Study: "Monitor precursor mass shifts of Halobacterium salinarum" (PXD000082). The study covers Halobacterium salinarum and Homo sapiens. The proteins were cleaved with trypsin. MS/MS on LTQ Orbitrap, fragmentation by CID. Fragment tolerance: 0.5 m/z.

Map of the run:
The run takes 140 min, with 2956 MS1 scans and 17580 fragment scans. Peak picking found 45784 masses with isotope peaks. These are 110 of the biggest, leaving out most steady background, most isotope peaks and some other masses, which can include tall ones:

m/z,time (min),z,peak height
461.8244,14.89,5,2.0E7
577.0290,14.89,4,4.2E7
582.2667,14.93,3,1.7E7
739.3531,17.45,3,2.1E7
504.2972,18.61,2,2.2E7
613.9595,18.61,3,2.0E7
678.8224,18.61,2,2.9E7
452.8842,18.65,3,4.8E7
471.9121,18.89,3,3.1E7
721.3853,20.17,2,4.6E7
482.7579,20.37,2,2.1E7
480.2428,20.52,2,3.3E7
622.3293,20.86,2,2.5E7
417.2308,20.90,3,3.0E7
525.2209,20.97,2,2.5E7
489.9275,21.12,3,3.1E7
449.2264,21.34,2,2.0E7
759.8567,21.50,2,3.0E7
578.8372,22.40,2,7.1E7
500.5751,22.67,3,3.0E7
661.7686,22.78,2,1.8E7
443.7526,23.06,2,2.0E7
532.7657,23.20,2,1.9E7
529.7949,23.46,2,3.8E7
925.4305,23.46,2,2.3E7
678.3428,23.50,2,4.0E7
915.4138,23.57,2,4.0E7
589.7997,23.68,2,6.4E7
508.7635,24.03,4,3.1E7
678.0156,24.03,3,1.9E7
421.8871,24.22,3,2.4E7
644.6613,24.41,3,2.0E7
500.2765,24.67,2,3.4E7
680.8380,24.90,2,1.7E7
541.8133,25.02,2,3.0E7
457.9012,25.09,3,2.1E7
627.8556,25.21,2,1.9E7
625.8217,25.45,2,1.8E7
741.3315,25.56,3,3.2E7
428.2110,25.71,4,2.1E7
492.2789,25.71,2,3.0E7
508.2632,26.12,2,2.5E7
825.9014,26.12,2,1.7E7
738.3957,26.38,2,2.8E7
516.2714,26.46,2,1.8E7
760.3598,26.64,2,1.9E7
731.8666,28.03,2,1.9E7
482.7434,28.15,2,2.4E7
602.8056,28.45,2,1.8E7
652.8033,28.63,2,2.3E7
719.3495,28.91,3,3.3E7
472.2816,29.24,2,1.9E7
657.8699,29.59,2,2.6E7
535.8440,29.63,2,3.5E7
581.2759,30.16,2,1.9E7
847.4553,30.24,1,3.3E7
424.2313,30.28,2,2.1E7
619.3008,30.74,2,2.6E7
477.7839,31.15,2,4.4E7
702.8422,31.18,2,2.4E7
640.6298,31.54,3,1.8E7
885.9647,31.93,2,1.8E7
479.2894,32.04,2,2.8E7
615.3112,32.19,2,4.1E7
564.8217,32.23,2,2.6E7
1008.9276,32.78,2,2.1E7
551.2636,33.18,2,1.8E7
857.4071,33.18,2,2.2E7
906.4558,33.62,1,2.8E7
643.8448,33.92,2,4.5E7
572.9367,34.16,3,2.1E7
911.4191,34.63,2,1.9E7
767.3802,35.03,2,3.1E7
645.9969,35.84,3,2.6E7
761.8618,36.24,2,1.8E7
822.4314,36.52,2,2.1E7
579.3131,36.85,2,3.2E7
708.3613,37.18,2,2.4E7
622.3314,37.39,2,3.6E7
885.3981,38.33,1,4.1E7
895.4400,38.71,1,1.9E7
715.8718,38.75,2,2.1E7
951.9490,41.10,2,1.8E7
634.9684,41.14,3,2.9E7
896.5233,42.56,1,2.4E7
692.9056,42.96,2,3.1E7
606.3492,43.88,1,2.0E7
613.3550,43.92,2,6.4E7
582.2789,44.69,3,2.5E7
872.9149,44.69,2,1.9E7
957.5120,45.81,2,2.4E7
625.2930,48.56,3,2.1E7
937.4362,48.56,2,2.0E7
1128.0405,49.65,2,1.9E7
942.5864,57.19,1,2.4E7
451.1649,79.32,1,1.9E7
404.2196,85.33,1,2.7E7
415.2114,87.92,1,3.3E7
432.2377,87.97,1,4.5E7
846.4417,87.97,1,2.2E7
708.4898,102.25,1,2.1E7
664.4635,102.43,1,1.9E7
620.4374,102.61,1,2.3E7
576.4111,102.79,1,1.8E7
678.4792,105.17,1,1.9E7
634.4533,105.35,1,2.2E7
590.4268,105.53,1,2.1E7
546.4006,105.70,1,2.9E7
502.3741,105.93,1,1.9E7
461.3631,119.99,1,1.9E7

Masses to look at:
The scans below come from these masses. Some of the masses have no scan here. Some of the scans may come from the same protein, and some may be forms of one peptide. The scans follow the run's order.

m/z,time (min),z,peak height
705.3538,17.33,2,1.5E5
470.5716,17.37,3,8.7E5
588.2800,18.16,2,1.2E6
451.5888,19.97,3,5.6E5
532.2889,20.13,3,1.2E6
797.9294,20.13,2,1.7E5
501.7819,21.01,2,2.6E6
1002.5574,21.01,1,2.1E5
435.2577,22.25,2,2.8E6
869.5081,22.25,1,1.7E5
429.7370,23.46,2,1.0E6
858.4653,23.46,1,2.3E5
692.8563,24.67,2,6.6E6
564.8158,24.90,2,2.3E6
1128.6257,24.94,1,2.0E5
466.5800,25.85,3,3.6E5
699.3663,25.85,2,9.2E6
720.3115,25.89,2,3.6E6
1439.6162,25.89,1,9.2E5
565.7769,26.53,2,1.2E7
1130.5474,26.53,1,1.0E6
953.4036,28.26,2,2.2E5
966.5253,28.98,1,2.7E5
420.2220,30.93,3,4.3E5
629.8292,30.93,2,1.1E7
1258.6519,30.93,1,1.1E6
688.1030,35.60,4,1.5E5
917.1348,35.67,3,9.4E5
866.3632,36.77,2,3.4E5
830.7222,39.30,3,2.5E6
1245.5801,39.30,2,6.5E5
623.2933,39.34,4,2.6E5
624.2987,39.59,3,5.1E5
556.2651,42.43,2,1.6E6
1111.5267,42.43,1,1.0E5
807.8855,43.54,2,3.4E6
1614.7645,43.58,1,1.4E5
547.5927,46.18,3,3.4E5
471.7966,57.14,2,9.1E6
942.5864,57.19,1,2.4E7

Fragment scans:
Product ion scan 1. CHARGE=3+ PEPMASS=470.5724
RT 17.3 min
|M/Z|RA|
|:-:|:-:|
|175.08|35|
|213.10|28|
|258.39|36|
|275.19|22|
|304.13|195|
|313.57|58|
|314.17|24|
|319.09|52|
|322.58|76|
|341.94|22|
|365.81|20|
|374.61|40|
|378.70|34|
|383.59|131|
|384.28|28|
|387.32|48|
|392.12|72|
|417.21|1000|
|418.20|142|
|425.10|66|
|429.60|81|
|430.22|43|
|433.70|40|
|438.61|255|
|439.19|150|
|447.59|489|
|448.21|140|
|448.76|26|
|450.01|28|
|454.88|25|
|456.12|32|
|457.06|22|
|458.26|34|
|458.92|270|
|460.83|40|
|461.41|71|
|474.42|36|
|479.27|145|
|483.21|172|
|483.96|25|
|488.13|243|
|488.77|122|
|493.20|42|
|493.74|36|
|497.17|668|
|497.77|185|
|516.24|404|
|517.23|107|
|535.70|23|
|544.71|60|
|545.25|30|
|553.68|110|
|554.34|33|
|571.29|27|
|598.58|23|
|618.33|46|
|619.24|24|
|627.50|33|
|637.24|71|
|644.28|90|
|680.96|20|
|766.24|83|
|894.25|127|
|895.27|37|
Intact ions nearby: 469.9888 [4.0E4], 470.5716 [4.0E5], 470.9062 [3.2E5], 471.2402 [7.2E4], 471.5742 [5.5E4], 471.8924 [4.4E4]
Peptide: STHVPDEQVLER (confidence 99%)
Labelled peaks: 175.08 -> y1 | 304.13 -> y2 | 319.09 -> b6(2+) | 383.59 -> b7(2+) | 387.32 -> y6(2+) | 417.21 -> y3 | 418.20 -> y3+i | 425.10 -> b4 | 438.61 -> b8-18(2+) | 447.59 -> b8(2+) | 488.13 -> b9-18(2+) | 493.20 -> y8(2+) | 497.17 -> b9(2+) | 516.24 -> y4 | 517.23 -> y4+i | 553.68 -> b10(2+) | 618.33 -> b11(2+) | 637.24 -> b6 | 644.28 -> y5 | 766.24 -> b7 | 894.25 -> b8 | 895.27 -> b8+i

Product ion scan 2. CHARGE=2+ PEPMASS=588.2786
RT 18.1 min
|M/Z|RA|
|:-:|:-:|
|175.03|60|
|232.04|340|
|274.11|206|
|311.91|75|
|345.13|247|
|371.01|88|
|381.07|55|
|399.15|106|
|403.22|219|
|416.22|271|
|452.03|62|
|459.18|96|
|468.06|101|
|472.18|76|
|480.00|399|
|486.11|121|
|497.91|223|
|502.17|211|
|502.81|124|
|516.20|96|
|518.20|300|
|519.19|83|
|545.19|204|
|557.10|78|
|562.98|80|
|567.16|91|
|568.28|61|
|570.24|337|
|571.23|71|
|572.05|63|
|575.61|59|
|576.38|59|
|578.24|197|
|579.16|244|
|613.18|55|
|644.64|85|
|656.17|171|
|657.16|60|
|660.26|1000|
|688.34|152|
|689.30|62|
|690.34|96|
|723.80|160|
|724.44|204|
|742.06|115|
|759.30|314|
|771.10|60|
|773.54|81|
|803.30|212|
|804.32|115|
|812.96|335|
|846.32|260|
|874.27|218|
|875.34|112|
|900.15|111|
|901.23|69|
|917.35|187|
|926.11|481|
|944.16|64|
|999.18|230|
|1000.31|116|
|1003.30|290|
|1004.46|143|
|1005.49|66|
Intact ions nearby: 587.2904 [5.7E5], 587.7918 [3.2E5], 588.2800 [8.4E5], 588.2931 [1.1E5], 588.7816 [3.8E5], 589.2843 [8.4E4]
Peptide: EEASVDEALGR (confidence 99%)
Labelled peaks: 175.03 -> y1 | 232.04 -> y2 | 311.91 -> b3-18 | 345.13 -> y3 | 399.15 -> y4-17 or b4-18 | 416.22 -> y4 | 459.18 -> y9(2+) | 516.20 -> b5 | 545.19 -> y5 | 579.16 -> p-18(2+) | 613.18 -> b6-18 | 660.26 -> y6 | 759.30 -> y7 | 803.30 -> a8 | 846.32 -> y8 | 917.35 -> y9

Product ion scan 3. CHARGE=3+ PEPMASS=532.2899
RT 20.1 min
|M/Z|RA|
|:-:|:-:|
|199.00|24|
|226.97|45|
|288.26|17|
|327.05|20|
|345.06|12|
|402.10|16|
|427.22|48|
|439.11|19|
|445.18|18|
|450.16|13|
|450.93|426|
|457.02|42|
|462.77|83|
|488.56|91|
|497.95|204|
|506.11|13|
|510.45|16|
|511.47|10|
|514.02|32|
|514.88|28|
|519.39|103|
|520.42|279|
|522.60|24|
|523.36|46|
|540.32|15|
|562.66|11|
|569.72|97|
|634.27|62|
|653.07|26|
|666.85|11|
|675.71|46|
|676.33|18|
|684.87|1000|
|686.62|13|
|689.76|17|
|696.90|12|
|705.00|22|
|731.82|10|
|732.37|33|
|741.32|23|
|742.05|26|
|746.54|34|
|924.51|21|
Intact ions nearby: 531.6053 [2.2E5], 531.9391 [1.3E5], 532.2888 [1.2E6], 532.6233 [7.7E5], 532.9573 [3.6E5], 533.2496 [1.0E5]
Peptide: LLTETIAAENHGAVR (confidence 99%)
Labelled peaks: 199.00 -> a2 | 226.97 -> b2 | 427.22 -> y8(2+) | 450.93 -> y13-18(3+) | 457.02 -> b4 | 462.77 -> y9(2+) or b9-18(2+) | 488.56 -> y14-18(3+) | 519.39 -> y10(2+) | 569.72 -> y11(2+) | 634.27 -> y12(2+) | 675.71 -> y13-18(2+) | 684.87 -> y13(2+) | 732.37 -> y14-18(2+) | 741.32 -> y14(2+) | 742.05 -> b7

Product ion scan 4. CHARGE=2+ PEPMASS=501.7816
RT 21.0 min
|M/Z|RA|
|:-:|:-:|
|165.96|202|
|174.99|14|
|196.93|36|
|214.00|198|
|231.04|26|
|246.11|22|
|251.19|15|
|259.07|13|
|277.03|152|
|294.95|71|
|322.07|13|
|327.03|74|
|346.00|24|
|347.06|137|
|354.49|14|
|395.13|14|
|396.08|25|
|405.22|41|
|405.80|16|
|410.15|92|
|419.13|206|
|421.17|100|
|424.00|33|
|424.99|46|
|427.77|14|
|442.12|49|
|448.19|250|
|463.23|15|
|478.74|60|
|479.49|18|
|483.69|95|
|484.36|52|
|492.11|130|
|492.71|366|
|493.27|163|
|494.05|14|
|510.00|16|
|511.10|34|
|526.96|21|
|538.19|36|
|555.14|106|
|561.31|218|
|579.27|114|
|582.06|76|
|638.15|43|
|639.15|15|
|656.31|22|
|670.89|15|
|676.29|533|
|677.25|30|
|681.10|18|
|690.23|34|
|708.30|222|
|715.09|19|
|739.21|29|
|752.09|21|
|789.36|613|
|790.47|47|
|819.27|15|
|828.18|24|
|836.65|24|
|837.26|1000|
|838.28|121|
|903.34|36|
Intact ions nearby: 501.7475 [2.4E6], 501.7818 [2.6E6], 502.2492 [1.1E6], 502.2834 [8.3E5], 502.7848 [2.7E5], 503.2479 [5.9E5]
Peptide: VNIDLTTAR (confidence 99%)
Labelled peaks: 174.99 -> y1 | 196.93 -> b2-17 | 214.00 -> b2 | 246.11 -> y2 | 327.03 -> b3 | 347.06 -> y3 | 442.12 -> b4 | 448.19 -> y4 | 492.71 -> p-18(2+) | 538.19 -> b5-17 | 555.14 -> b5 | 561.31 -> y5 | 656.31 -> b6 | 676.29 -> y6 | 677.25 -> y6+i | 789.36 -> y7 | 790.47 -> y7+i | 903.34 -> y8

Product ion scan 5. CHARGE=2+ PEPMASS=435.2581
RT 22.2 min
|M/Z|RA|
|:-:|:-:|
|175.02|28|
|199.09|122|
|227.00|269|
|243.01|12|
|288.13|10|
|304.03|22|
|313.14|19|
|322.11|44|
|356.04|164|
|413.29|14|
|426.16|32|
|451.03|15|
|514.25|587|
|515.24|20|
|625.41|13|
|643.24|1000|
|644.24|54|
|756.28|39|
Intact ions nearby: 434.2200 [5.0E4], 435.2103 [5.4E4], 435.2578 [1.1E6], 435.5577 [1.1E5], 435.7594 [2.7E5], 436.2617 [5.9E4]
Peptide: LLEPLER (confidence 99%)
Labelled peaks: 175.02 -> y1 | 199.09 -> a2 | 227.00 -> b2 | 304.03 -> y2 | 322.11 -> y5(2+) | 356.04 -> b3 | 426.16 -> p-18(2+) | 514.25 -> y4 | 515.24 -> y4+i | 643.24 -> y5 | 644.24 -> y5+i | 756.28 -> y6

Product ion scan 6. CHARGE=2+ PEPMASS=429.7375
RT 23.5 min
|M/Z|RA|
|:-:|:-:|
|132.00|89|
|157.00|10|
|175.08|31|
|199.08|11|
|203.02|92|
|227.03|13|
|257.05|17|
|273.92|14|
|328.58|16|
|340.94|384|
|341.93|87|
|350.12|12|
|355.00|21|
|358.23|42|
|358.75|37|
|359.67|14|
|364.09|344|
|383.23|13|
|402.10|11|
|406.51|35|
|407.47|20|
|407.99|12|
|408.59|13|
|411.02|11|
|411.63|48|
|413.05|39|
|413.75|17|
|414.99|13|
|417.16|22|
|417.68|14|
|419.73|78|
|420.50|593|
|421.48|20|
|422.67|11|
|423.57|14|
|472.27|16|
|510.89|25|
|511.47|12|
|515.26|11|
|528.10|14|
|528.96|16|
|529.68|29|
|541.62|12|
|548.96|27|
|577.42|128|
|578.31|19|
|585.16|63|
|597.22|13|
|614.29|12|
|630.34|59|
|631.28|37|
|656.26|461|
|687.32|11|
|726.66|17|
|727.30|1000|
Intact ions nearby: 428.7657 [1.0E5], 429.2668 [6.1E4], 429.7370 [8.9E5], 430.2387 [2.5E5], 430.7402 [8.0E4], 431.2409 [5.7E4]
Peptide: RADELAAL (confidence 98%)
Labelled peaks: 132.00 -> y1 | 203.02 -> y2 | 364.09 -> b7(2+) | 420.50 -> p-18(2+) | 585.16 -> b5 | 656.26 -> b6 | 727.30 -> b7

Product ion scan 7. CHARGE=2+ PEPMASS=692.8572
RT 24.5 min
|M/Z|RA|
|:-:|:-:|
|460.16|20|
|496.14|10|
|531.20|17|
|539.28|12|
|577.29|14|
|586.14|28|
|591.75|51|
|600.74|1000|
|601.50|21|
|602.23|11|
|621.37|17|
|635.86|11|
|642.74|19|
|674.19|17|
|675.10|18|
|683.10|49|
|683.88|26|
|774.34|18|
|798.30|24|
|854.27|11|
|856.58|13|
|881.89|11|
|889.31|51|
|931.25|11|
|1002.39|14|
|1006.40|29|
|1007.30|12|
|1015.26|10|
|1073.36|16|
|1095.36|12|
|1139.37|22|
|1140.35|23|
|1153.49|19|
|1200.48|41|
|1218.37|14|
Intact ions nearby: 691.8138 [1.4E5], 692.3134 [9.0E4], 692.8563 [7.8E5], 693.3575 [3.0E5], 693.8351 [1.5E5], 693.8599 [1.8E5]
Peptide: AIPTIDNEAGLDR (confidence 99%)
Labelled peaks: 591.75 -> y11-18(2+) | 600.74 -> y11(2+) | 889.31 -> y8 | 1200.48 -> y11

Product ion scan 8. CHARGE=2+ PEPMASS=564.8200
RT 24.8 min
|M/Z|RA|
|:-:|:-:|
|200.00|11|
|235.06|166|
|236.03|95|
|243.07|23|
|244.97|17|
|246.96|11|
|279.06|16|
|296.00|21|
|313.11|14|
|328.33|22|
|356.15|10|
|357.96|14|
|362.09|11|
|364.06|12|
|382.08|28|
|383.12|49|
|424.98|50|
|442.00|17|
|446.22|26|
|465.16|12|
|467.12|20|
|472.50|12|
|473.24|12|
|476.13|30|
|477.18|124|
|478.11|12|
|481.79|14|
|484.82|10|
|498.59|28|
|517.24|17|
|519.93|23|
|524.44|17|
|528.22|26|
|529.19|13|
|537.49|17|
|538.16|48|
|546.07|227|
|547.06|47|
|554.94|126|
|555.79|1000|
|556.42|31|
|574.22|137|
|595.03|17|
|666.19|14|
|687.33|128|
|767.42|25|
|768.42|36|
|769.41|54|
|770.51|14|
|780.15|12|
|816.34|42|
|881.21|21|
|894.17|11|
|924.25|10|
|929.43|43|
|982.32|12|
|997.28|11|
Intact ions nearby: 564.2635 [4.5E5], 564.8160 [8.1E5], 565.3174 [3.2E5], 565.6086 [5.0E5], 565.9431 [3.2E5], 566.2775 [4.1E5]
Peptide: QALELGADIAK (confidence 90%)
Labelled peaks: 296.00 -> b3-17 | 424.98 -> b4-17 | 446.22 -> y4 | 538.16 -> b5-17 | 555.79 -> p-18(2+) | 574.22 -> y6 | 687.33 -> y7 | 816.34 -> y8 | 929.43 -> y9

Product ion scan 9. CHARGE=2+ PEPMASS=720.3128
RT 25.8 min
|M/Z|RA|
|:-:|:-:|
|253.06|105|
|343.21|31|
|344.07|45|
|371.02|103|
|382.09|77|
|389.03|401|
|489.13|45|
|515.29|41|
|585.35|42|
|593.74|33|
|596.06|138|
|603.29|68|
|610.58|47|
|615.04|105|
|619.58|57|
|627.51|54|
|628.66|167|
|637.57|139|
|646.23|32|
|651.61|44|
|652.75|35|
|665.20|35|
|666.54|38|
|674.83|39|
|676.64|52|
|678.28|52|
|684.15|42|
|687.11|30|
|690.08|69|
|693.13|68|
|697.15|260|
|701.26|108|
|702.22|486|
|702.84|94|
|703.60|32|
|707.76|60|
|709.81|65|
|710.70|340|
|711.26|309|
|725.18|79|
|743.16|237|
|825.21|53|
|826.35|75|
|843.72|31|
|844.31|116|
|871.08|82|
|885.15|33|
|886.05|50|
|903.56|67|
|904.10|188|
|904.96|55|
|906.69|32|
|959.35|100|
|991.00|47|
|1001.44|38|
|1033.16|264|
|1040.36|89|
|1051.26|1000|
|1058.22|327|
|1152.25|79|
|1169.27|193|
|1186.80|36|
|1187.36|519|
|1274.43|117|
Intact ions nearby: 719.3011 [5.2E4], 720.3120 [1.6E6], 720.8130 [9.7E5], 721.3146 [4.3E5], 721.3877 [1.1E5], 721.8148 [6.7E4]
Peptide: TDATPEQTDVESF (confidence 99%)
Labelled peaks: 253.06 -> y2 | 371.02 -> b4-18 | 382.09 -> y3 | 389.03 -> b4 | 596.06 -> y5 | 615.04 -> b6 | 697.15 -> y6 | 711.26 -> p-18(2+) | 725.18 -> b7-18 | 743.16 -> b7 | 825.21 -> y7 | 826.35 -> b8-18 | 844.31 -> b8 | 959.35 -> b9 | 1033.16 -> y9-18 | 1040.36 -> b10-18 | 1051.26 -> y9 | 1058.22 -> b10 | 1152.25 -> y10 | 1169.27 -> b11-18 | 1187.36 -> b11 | 1274.43 -> b12

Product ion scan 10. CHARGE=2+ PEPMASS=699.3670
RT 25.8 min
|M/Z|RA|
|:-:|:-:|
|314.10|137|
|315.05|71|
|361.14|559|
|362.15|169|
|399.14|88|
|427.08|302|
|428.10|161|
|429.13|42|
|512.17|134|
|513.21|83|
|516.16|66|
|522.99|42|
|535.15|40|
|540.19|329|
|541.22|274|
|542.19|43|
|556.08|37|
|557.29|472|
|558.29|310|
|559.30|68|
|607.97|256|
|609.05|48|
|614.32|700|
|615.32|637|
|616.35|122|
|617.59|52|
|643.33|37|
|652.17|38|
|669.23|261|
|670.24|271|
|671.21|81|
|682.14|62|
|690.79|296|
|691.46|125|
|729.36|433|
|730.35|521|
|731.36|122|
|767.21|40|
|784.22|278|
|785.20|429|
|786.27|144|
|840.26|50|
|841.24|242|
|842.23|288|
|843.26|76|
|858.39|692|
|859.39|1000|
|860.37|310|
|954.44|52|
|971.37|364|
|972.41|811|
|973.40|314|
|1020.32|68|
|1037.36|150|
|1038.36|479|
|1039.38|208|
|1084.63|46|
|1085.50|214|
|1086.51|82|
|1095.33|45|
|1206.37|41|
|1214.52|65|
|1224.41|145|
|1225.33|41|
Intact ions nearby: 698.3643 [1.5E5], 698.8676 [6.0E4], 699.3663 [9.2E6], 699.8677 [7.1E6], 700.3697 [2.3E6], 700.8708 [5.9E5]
Peptide: LAEIIEDGPVGER (confidence 99%)
Labelled peaks: 314.10 -> b3 | 361.14 -> y3 | 362.15 -> y3+i | 399.14 -> a4 | 427.08 -> b4 | 512.17 -> a5 | 540.19 -> b5 | 557.29 -> y5 | 614.32 -> y6 | 669.23 -> b6 | 729.36 -> y7 | 784.22 -> b7 | 840.26 -> y8-18 | 841.24 -> b8 | 858.39 -> y8 | 954.44 -> y9-17 | 971.37 -> y9 | 1037.36 -> b10 | 1084.63 -> y10

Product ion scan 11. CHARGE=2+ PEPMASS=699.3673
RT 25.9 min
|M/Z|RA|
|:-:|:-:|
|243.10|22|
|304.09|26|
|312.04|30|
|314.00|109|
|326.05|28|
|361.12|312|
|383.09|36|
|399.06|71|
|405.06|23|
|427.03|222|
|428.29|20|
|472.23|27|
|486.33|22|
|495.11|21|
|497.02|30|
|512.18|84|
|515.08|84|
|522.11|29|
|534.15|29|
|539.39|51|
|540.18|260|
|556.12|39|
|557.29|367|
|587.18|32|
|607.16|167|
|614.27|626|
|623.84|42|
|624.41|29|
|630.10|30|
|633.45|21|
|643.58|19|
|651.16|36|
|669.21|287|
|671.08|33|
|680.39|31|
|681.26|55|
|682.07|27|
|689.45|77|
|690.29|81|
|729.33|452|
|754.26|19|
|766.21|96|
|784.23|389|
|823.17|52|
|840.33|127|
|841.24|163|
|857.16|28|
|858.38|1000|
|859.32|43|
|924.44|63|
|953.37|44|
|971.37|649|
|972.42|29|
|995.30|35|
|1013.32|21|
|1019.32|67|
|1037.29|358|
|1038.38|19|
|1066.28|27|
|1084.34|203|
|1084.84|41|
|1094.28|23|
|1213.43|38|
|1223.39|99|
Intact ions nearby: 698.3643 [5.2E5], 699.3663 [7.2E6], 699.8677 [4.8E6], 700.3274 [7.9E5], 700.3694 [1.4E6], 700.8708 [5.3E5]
Same precursor as scan 10 and at about the same time. The peaks in common include that scan's b10, y3, y5, y6, y7, y8, y9 and y10.
Peptide: LAEIIEDGPVGER (confidence 99%)
Labelled peaks: 304.09 -> y2 | 314.00 -> b3 | 361.12 -> y3 | 399.06 -> a4 | 427.03 -> b4 | 486.33 -> y9(2+) | 512.18 -> a5 | 522.11 -> b5-18 | 540.18 -> b5 | 557.29 -> y5 | 607.16 -> y11(2+) | 614.27 -> y6 | 651.16 -> b6-18 | 669.21 -> b6 | 690.29 -> p-18(2+) | 729.33 -> y7 | 766.21 -> b7-18 | 784.23 -> b7 | 823.17 -> b8-18 | 840.33 -> y8-18 | 841.24 -> b8 | 858.38 -> y8 | 859.32 -> y8+i | 953.37 -> y9-18 | 971.37 -> y9 | 972.42 -> y9+i | 1019.32 -> b10-18 | 1037.29 -> b10 | 1038.38 -> b10+i | 1084.34 -> y10 | 1094.28 -> b11 | 1213.43 -> y11 | 1223.39 -> b12

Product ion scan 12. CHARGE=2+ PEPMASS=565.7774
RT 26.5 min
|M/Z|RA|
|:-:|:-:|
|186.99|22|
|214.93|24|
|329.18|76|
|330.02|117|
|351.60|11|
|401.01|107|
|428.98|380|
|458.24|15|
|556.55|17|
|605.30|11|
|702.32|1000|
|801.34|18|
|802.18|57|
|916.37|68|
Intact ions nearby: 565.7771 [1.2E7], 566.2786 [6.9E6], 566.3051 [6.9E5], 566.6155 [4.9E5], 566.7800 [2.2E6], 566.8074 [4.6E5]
Peptide: DVDVPFEPGR (confidence 99%)
Labelled peaks: 186.99 -> a2 | 214.93 -> b2 | 329.18 -> y3 | 330.02 -> b3 | 401.01 -> a4 or y7(2+) | 428.98 -> b4 | 458.24 -> y4 | 702.32 -> y6 | 802.18 -> b7 | 916.37 -> y8

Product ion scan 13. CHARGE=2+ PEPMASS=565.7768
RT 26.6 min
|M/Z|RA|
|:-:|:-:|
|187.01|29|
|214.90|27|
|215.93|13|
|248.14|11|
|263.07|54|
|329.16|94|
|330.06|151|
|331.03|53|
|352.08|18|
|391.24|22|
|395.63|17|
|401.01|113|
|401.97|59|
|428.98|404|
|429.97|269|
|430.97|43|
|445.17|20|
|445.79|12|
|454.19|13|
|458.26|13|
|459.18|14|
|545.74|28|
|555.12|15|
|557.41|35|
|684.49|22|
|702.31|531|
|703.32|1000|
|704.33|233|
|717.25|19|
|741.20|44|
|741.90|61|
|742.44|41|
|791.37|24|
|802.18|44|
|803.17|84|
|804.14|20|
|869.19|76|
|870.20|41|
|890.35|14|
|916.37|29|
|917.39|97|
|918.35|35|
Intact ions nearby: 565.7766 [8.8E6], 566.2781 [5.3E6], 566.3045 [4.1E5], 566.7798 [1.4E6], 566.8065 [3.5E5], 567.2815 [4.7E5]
Same precursor as scan 12 and at about the same time. Recurring here: scan 12's b3, b4, b7, y3, y4, y6 and y8.
Peptide: DVDVPFEPGR (confidence 98%)
Labelled peaks: 187.01 -> a2 | 329.16 -> y3 | 330.06 -> b3 | 401.01 -> y7(2+) or a4 | 428.98 -> b4 | 458.26 -> y4 | 702.31 -> y6 | 802.18 -> b7 | 916.37 -> y8

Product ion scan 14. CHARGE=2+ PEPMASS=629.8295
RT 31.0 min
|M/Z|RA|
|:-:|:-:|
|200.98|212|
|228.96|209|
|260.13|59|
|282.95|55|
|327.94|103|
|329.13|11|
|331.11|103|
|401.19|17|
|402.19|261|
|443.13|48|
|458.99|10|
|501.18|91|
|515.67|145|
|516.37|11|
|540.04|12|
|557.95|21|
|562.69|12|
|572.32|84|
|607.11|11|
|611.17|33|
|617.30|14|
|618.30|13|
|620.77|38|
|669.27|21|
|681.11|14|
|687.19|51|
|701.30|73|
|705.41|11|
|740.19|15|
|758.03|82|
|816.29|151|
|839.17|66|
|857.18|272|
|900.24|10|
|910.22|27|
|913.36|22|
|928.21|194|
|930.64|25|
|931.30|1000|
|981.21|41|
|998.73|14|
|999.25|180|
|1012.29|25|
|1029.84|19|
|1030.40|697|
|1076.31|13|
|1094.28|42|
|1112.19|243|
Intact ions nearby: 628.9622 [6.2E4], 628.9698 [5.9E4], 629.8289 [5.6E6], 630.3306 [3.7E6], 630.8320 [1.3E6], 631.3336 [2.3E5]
Peptide: DLVDDEAVAALK (confidence 99%)
Labelled peaks: 200.98 -> a2 | 228.96 -> b2 | 260.13 -> y2 | 327.94 -> b3 | 331.11 -> y3 | 402.19 -> y4 | 443.13 -> b4 | 501.18 -> y5 | 515.67 -> y10(2+) | 557.95 -> b5 | 572.32 -> y6 | 620.77 -> p-18(2+) | 669.27 -> b6-18 | 687.19 -> b6 | 701.30 -> y7 | 758.03 -> b7 | 816.29 -> y8 | 839.17 -> b8-18 | 857.18 -> b8 | 910.22 -> b9-18 | 913.36 -> y9-18 | 928.21 -> b9 | 931.30 -> y9 | 981.21 -> b10-18 | 999.25 -> b10 | 1012.29 -> y10-18 | 1030.40 -> y10 | 1094.28 -> b11-18 | 1112.19 -> b11

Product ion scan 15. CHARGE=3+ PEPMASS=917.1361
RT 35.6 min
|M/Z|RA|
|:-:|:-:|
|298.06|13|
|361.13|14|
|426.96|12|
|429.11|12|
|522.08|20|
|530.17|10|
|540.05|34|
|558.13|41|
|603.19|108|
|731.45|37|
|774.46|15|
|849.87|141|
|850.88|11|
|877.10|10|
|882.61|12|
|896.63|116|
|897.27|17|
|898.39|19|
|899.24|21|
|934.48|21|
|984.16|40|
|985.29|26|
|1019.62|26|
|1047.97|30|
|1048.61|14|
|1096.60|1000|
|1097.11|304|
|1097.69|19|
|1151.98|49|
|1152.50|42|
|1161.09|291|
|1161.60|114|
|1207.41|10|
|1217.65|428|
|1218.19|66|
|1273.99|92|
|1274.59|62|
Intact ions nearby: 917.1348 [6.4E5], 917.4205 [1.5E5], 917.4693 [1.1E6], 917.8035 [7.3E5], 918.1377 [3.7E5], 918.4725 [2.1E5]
Peptide: TTIIEPGAVDTELSTHVPDEQVLER (confidence 90%)
Labelled peaks: 558.13 -> b5 | 731.45 -> y20(3+) | 849.87 -> y23(3+) | 934.48 -> y16(2+) | 984.16 -> y17(2+) | 1019.62 -> y18(2+) | 1047.97 -> y19(2+) | 1096.60 -> y20(2+) | 1151.98 -> y21-18(2+) | 1161.09 -> y21(2+) | 1217.65 -> y22(2+) | 1273.99 -> y23(2+)

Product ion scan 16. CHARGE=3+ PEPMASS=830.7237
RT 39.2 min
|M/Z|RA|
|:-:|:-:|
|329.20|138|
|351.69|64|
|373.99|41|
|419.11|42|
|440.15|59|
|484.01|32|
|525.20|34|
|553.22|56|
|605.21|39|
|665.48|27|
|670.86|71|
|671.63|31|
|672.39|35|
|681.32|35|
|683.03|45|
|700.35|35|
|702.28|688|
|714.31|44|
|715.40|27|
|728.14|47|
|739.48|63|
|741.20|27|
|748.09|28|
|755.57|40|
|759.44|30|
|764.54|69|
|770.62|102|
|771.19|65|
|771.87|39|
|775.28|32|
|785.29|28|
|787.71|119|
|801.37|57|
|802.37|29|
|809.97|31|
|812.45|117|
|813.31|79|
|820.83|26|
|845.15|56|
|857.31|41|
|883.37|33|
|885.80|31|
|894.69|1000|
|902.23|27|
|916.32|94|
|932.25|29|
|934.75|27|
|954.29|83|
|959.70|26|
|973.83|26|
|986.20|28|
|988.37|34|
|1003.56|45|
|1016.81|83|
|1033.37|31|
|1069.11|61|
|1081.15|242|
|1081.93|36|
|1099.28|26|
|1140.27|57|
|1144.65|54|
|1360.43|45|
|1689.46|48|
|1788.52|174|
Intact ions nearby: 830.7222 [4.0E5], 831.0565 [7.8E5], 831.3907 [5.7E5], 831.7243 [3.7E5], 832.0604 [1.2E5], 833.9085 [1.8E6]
Compared with scan 12, the neutral mass is about 1359.61 Da heavier. The peaks in common include scan 12's y3, y6 and y8. Shifted by that mass: scan 12's b3 to 1689.46 (b18 here), b4 to 1788.52 (b19 here).
Peptide: GGNAAIEQAAADAGYDVDVPFEPGR (confidence 99%)
Labelled peaks: 329.20 -> y3 | 351.69 -> y6(2+) | 440.15 -> y4-18 | 484.01 -> b6 | 605.21 -> y5 | 702.28 -> y6 | 741.20 -> b8 | 787.71 -> b17(2+) | 801.37 -> y7 | 802.37 -> y7+i | 812.45 -> b9 | 813.31 -> b9+i | 883.37 -> b10 | 885.80 -> b19-18(2+) | 894.69 -> b19(2+) | 916.32 -> y8 | 954.29 -> b11 | 1016.81 -> b21(2+) | 1081.15 -> b22(2+) | 1140.27 -> b13 | 1360.43 -> b15 | 1689.46 -> b18 | 1788.52 -> b19

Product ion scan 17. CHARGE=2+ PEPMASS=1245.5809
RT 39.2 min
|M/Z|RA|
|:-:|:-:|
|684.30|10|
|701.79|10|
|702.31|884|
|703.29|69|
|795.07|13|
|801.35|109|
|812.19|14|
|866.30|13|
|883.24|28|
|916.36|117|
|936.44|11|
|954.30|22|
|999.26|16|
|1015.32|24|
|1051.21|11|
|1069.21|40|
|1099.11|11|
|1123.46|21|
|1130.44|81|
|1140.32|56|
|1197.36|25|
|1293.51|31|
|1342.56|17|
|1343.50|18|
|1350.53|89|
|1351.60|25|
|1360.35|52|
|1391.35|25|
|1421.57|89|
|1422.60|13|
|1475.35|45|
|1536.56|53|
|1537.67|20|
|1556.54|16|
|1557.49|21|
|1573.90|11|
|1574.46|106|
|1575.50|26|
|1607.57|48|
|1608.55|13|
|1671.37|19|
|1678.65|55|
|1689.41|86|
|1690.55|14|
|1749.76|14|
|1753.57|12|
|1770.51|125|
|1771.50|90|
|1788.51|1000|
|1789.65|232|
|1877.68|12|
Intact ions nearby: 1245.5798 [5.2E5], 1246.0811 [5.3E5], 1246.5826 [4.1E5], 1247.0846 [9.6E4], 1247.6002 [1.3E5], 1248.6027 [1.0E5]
The same neutral mass as scan 16, in a different charge state and at about the same time. Recurring here: that scan's b11, b13, b15, b18, b19, y6, y7 and y8.
Peptide: GGNAAIEQAAADAGYDVDVPFEPGR (confidence 99%)
Labelled peaks: 702.31 -> y6 | 703.29 -> y6+i | 801.35 -> y7 | 883.24 -> b10 | 916.36 -> y8 | 954.30 -> b11 | 1015.32 -> y9 | 1069.21 -> b12 | 1123.46 -> b13-17 | 1130.44 -> y10 | 1140.32 -> b13 | 1197.36 -> b14 | 1293.51 -> y11 | 1350.53 -> y12 | 1351.60 -> y12+i | 1360.35 -> b15 | 1421.57 -> y13 | 1422.60 -> y13+i | 1475.35 -> b16 | 1536.56 -> y14 | 1537.67 -> y14+i | 1557.49 -> b17-17 | 1574.46 -> b17 | 1575.50 -> b17+i | 1607.57 -> y15 | 1608.55 -> y15+i | 1678.65 -> y16 | 1689.41 -> b18 | 1690.55 -> b18+i | 1770.51 -> b19-18 | 1771.50 -> b19-18+i | 1788.51 -> b19 | 1789.65 -> b19+i

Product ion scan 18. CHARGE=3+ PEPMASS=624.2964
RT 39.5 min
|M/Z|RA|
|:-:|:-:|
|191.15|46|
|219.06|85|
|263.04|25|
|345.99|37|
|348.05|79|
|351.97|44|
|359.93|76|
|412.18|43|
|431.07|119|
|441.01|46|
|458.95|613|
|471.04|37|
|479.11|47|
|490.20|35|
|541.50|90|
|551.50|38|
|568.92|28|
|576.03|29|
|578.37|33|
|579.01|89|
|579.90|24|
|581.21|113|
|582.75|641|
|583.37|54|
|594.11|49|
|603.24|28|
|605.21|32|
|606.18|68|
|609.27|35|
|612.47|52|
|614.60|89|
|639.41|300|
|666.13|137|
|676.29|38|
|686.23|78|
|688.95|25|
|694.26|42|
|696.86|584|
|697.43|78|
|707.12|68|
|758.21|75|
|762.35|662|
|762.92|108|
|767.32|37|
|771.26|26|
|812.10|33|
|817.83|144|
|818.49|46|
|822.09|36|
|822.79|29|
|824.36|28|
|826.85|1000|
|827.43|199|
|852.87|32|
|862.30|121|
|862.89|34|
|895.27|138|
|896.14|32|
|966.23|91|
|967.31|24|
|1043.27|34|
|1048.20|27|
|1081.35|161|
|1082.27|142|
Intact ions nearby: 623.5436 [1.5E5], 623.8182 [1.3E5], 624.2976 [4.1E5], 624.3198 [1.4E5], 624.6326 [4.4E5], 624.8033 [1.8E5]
Peptide: FAEMDLPMLHPDDIAR (confidence 95%)
Labelled peaks: 219.06 -> b2 | 348.05 -> b3 | 458.95 -> b8-18(2+) or y12-18(3+) | 479.11 -> b4 | 582.75 -> y10(2+) | 594.11 -> b5 | 639.41 -> y11(2+) | 686.23 -> y6 | 696.86 -> y12(2+) | 707.12 -> b6 | 762.35 -> y13(2+) | 817.83 -> y14-18(2+) | 826.85 -> y14(2+) | 862.30 -> y15(2+)

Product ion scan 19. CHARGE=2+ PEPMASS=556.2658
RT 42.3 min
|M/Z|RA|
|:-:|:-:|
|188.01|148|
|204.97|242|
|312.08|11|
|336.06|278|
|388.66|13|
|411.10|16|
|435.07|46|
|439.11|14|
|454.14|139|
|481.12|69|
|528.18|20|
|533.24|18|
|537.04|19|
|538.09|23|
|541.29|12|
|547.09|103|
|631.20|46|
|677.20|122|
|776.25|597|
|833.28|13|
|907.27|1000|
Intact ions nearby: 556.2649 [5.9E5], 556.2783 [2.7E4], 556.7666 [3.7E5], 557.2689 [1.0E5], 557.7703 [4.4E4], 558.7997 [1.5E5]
Peptide: DHDLPVVMW (confidence 99%)
Labelled peaks: 188.01 -> y1-17 | 204.97 -> y1 | 336.06 -> y2 | 435.07 -> y3 | 454.14 -> b8(2+) | 481.12 -> b4 | 547.09 -> p-18(2+) | 631.20 -> y5 | 677.20 -> b6 | 776.25 -> b7 | 907.27 -> b8

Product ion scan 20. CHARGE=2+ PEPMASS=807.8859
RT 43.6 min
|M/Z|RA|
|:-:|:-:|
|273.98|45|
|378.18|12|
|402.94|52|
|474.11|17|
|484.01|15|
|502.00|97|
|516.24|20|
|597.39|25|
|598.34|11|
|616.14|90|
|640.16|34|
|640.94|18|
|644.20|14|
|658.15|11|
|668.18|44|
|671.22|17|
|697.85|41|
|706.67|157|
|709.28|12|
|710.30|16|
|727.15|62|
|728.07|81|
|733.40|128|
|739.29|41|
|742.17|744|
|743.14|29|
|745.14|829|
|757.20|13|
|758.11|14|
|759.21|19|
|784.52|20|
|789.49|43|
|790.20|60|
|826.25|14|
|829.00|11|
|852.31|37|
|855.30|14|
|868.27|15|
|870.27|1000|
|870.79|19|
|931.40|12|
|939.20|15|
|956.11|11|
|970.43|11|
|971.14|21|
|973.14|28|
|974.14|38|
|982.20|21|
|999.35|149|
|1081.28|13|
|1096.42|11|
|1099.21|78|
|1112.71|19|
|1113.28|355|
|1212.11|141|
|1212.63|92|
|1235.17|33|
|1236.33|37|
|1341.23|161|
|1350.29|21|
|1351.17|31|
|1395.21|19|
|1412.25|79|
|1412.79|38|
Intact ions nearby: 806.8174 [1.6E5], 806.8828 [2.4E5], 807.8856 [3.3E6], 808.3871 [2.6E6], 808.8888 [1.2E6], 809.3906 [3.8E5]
Peptide: SWEVNEPEQLEAAL (confidence 99%)
Labelled peaks: 502.00 -> b4 | 616.14 -> b5 | 727.15 -> b6-18 | 728.07 -> b6-17 | 745.14 -> b6 | 852.31 -> y8-18 | 870.27 -> y8 | 971.14 -> b8 | 982.20 -> y9-17 | 999.35 -> y9 | 1099.21 -> b9 | 1113.28 -> y10 | 1212.63 -> y11 or b10 | 1341.23 -> b11 or y12 | 1412.25 -> b12

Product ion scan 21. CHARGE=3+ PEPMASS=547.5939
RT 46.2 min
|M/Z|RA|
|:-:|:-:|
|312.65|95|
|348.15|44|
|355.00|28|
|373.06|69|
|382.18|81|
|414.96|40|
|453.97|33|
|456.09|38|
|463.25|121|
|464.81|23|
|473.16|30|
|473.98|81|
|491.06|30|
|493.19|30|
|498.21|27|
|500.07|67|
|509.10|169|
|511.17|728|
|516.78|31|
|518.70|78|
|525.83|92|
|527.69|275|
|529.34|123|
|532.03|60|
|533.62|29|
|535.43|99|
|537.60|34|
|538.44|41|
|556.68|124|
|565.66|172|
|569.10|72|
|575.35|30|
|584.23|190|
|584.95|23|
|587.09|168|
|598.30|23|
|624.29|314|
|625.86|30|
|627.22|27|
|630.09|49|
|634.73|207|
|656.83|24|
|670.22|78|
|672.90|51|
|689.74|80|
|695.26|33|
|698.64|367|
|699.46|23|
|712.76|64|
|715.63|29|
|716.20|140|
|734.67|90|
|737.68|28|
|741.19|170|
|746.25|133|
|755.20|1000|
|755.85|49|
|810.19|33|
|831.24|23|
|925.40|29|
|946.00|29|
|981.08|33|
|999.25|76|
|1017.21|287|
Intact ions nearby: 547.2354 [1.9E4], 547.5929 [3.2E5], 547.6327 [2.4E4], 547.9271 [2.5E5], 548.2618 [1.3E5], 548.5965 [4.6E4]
Peptide: not identified

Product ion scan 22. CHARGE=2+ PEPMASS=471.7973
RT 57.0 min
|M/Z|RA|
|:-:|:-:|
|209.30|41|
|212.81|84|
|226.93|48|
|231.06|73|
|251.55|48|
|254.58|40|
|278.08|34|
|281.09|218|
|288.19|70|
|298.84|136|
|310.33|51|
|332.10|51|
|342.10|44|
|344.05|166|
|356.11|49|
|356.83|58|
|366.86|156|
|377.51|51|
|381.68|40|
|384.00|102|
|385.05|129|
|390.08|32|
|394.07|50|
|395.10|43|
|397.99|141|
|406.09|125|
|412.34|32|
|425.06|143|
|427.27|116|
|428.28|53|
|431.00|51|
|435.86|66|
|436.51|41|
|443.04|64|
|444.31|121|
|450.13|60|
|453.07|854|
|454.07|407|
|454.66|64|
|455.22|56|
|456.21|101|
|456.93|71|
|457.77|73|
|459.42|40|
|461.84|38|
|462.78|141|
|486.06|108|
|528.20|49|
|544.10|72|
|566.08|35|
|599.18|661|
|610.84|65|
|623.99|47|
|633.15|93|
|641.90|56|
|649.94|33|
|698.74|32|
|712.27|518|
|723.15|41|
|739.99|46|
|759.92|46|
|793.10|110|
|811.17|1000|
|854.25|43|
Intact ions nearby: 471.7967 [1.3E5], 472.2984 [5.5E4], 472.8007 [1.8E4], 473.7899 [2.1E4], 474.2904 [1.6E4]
Peptide: VSLADLIVL (confidence 90%)
Labelled peaks: 231.06 -> y2 | 344.05 -> y3 | 462.78 -> p-18(2+) | 486.06 -> b5 | 599.18 -> b6 | 712.27 -> b7 | 811.17 -> b8

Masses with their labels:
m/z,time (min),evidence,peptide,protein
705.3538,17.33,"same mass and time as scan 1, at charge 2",STHVPDEQVLER,yusZ1
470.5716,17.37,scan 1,STHVPDEQVLER,yusZ1
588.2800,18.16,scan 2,EEASVDEALGR,VNG_0683C
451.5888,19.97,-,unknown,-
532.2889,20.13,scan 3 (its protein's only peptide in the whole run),LLTETIAAENHGAVR,ywfD (rests on one peptide)
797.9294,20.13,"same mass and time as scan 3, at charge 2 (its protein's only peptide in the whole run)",LLTETIAAENHGAVR,ywfD (rests on one peptide)
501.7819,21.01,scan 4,VNIDLTTAR,VNG_0153C
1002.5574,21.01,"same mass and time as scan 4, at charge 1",VNIDLTTAR,VNG_0153C
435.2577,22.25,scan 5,LLEPLER,yusZ1
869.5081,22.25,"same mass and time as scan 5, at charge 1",LLEPLER,yusZ1
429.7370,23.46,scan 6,RADELAAL,yusZ1
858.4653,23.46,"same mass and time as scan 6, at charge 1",RADELAAL,yusZ1
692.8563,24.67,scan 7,AIPTIDNEAGLDR,VNG_0153C
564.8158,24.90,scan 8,QALELGADIAK,VNG_0683C
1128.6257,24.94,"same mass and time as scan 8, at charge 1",QALELGADIAK,VNG_0683C
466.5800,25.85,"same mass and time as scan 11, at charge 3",LAEIIEDGPVGER,VNG_0153C
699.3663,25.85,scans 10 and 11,LAEIIEDGPVGER,VNG_0153C
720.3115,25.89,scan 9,TDATPEQTDVESF,katG
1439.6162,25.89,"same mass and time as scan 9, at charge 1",TDATPEQTDVESF,katG
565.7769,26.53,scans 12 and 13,DVDVPFEPGR,katG
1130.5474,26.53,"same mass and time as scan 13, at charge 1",DVDVPFEPGR,katG
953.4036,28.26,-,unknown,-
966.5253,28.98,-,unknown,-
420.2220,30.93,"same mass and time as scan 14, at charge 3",DLVDDEAVAALK,katG
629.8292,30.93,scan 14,DLVDDEAVAALK,katG
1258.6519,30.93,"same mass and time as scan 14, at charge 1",DLVDDEAVAALK,katG
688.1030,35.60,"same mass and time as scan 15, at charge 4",TTIIEPGAVDTELSTHVPDEQVLER,yusZ1
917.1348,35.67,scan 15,TTIIEPGAVDTELSTHVPDEQVLER,yusZ1
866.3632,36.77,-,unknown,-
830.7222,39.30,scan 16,GGNAAIEQAAADAGYDVDVPFEPGR,katG
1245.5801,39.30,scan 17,GGNAAIEQAAADAGYDVDVPFEPGR,katG
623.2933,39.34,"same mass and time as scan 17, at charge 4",GGNAAIEQAAADAGYDVDVPFEPGR,katG
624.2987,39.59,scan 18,FAEMDLPMLHPDDIAR,yusZ1
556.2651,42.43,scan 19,DHDLPVVMW,VNG_0683C
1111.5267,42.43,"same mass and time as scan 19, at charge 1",DHDLPVVMW,VNG_0683C
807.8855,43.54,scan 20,SWEVNEPEQLEAAL,katG
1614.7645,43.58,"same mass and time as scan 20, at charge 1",SWEVNEPEQLEAAL,katG
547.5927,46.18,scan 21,unknown,-
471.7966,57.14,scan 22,VSLADLIVL,katG
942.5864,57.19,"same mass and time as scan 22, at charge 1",VSLADLIVL,katG

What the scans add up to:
- Scans 1, 5, 6, 15 and 18: 5 peptides of Oxidoreductase (yusZ1, Q9HSR4). These scans cover residues 53-60, 109-115 and 194-234 of its 260 residues.
- Scans 2, 8 and 19: 3 peptides of Fructose-bisphosphate aldolase class 1 (VNG_0683C, Q9HRI2). These scans cover residues 136-144, 167-177 and 252-262 of its 263 residues.
- Scans 4, 7, 10 and 11: 3 peptides of Salactin (VNG_0153C, Q9HSN1). These scans cover residues 121-146 and 223-231 of its 362 residues.
- Scans 9, 12, 13, 14, 16, 17, 20 and 22: 6 peptides of Catalase-peroxidase (katG, O73955). These scans cover residues 428-439, 484-497 and 517-563 of its 720 residues.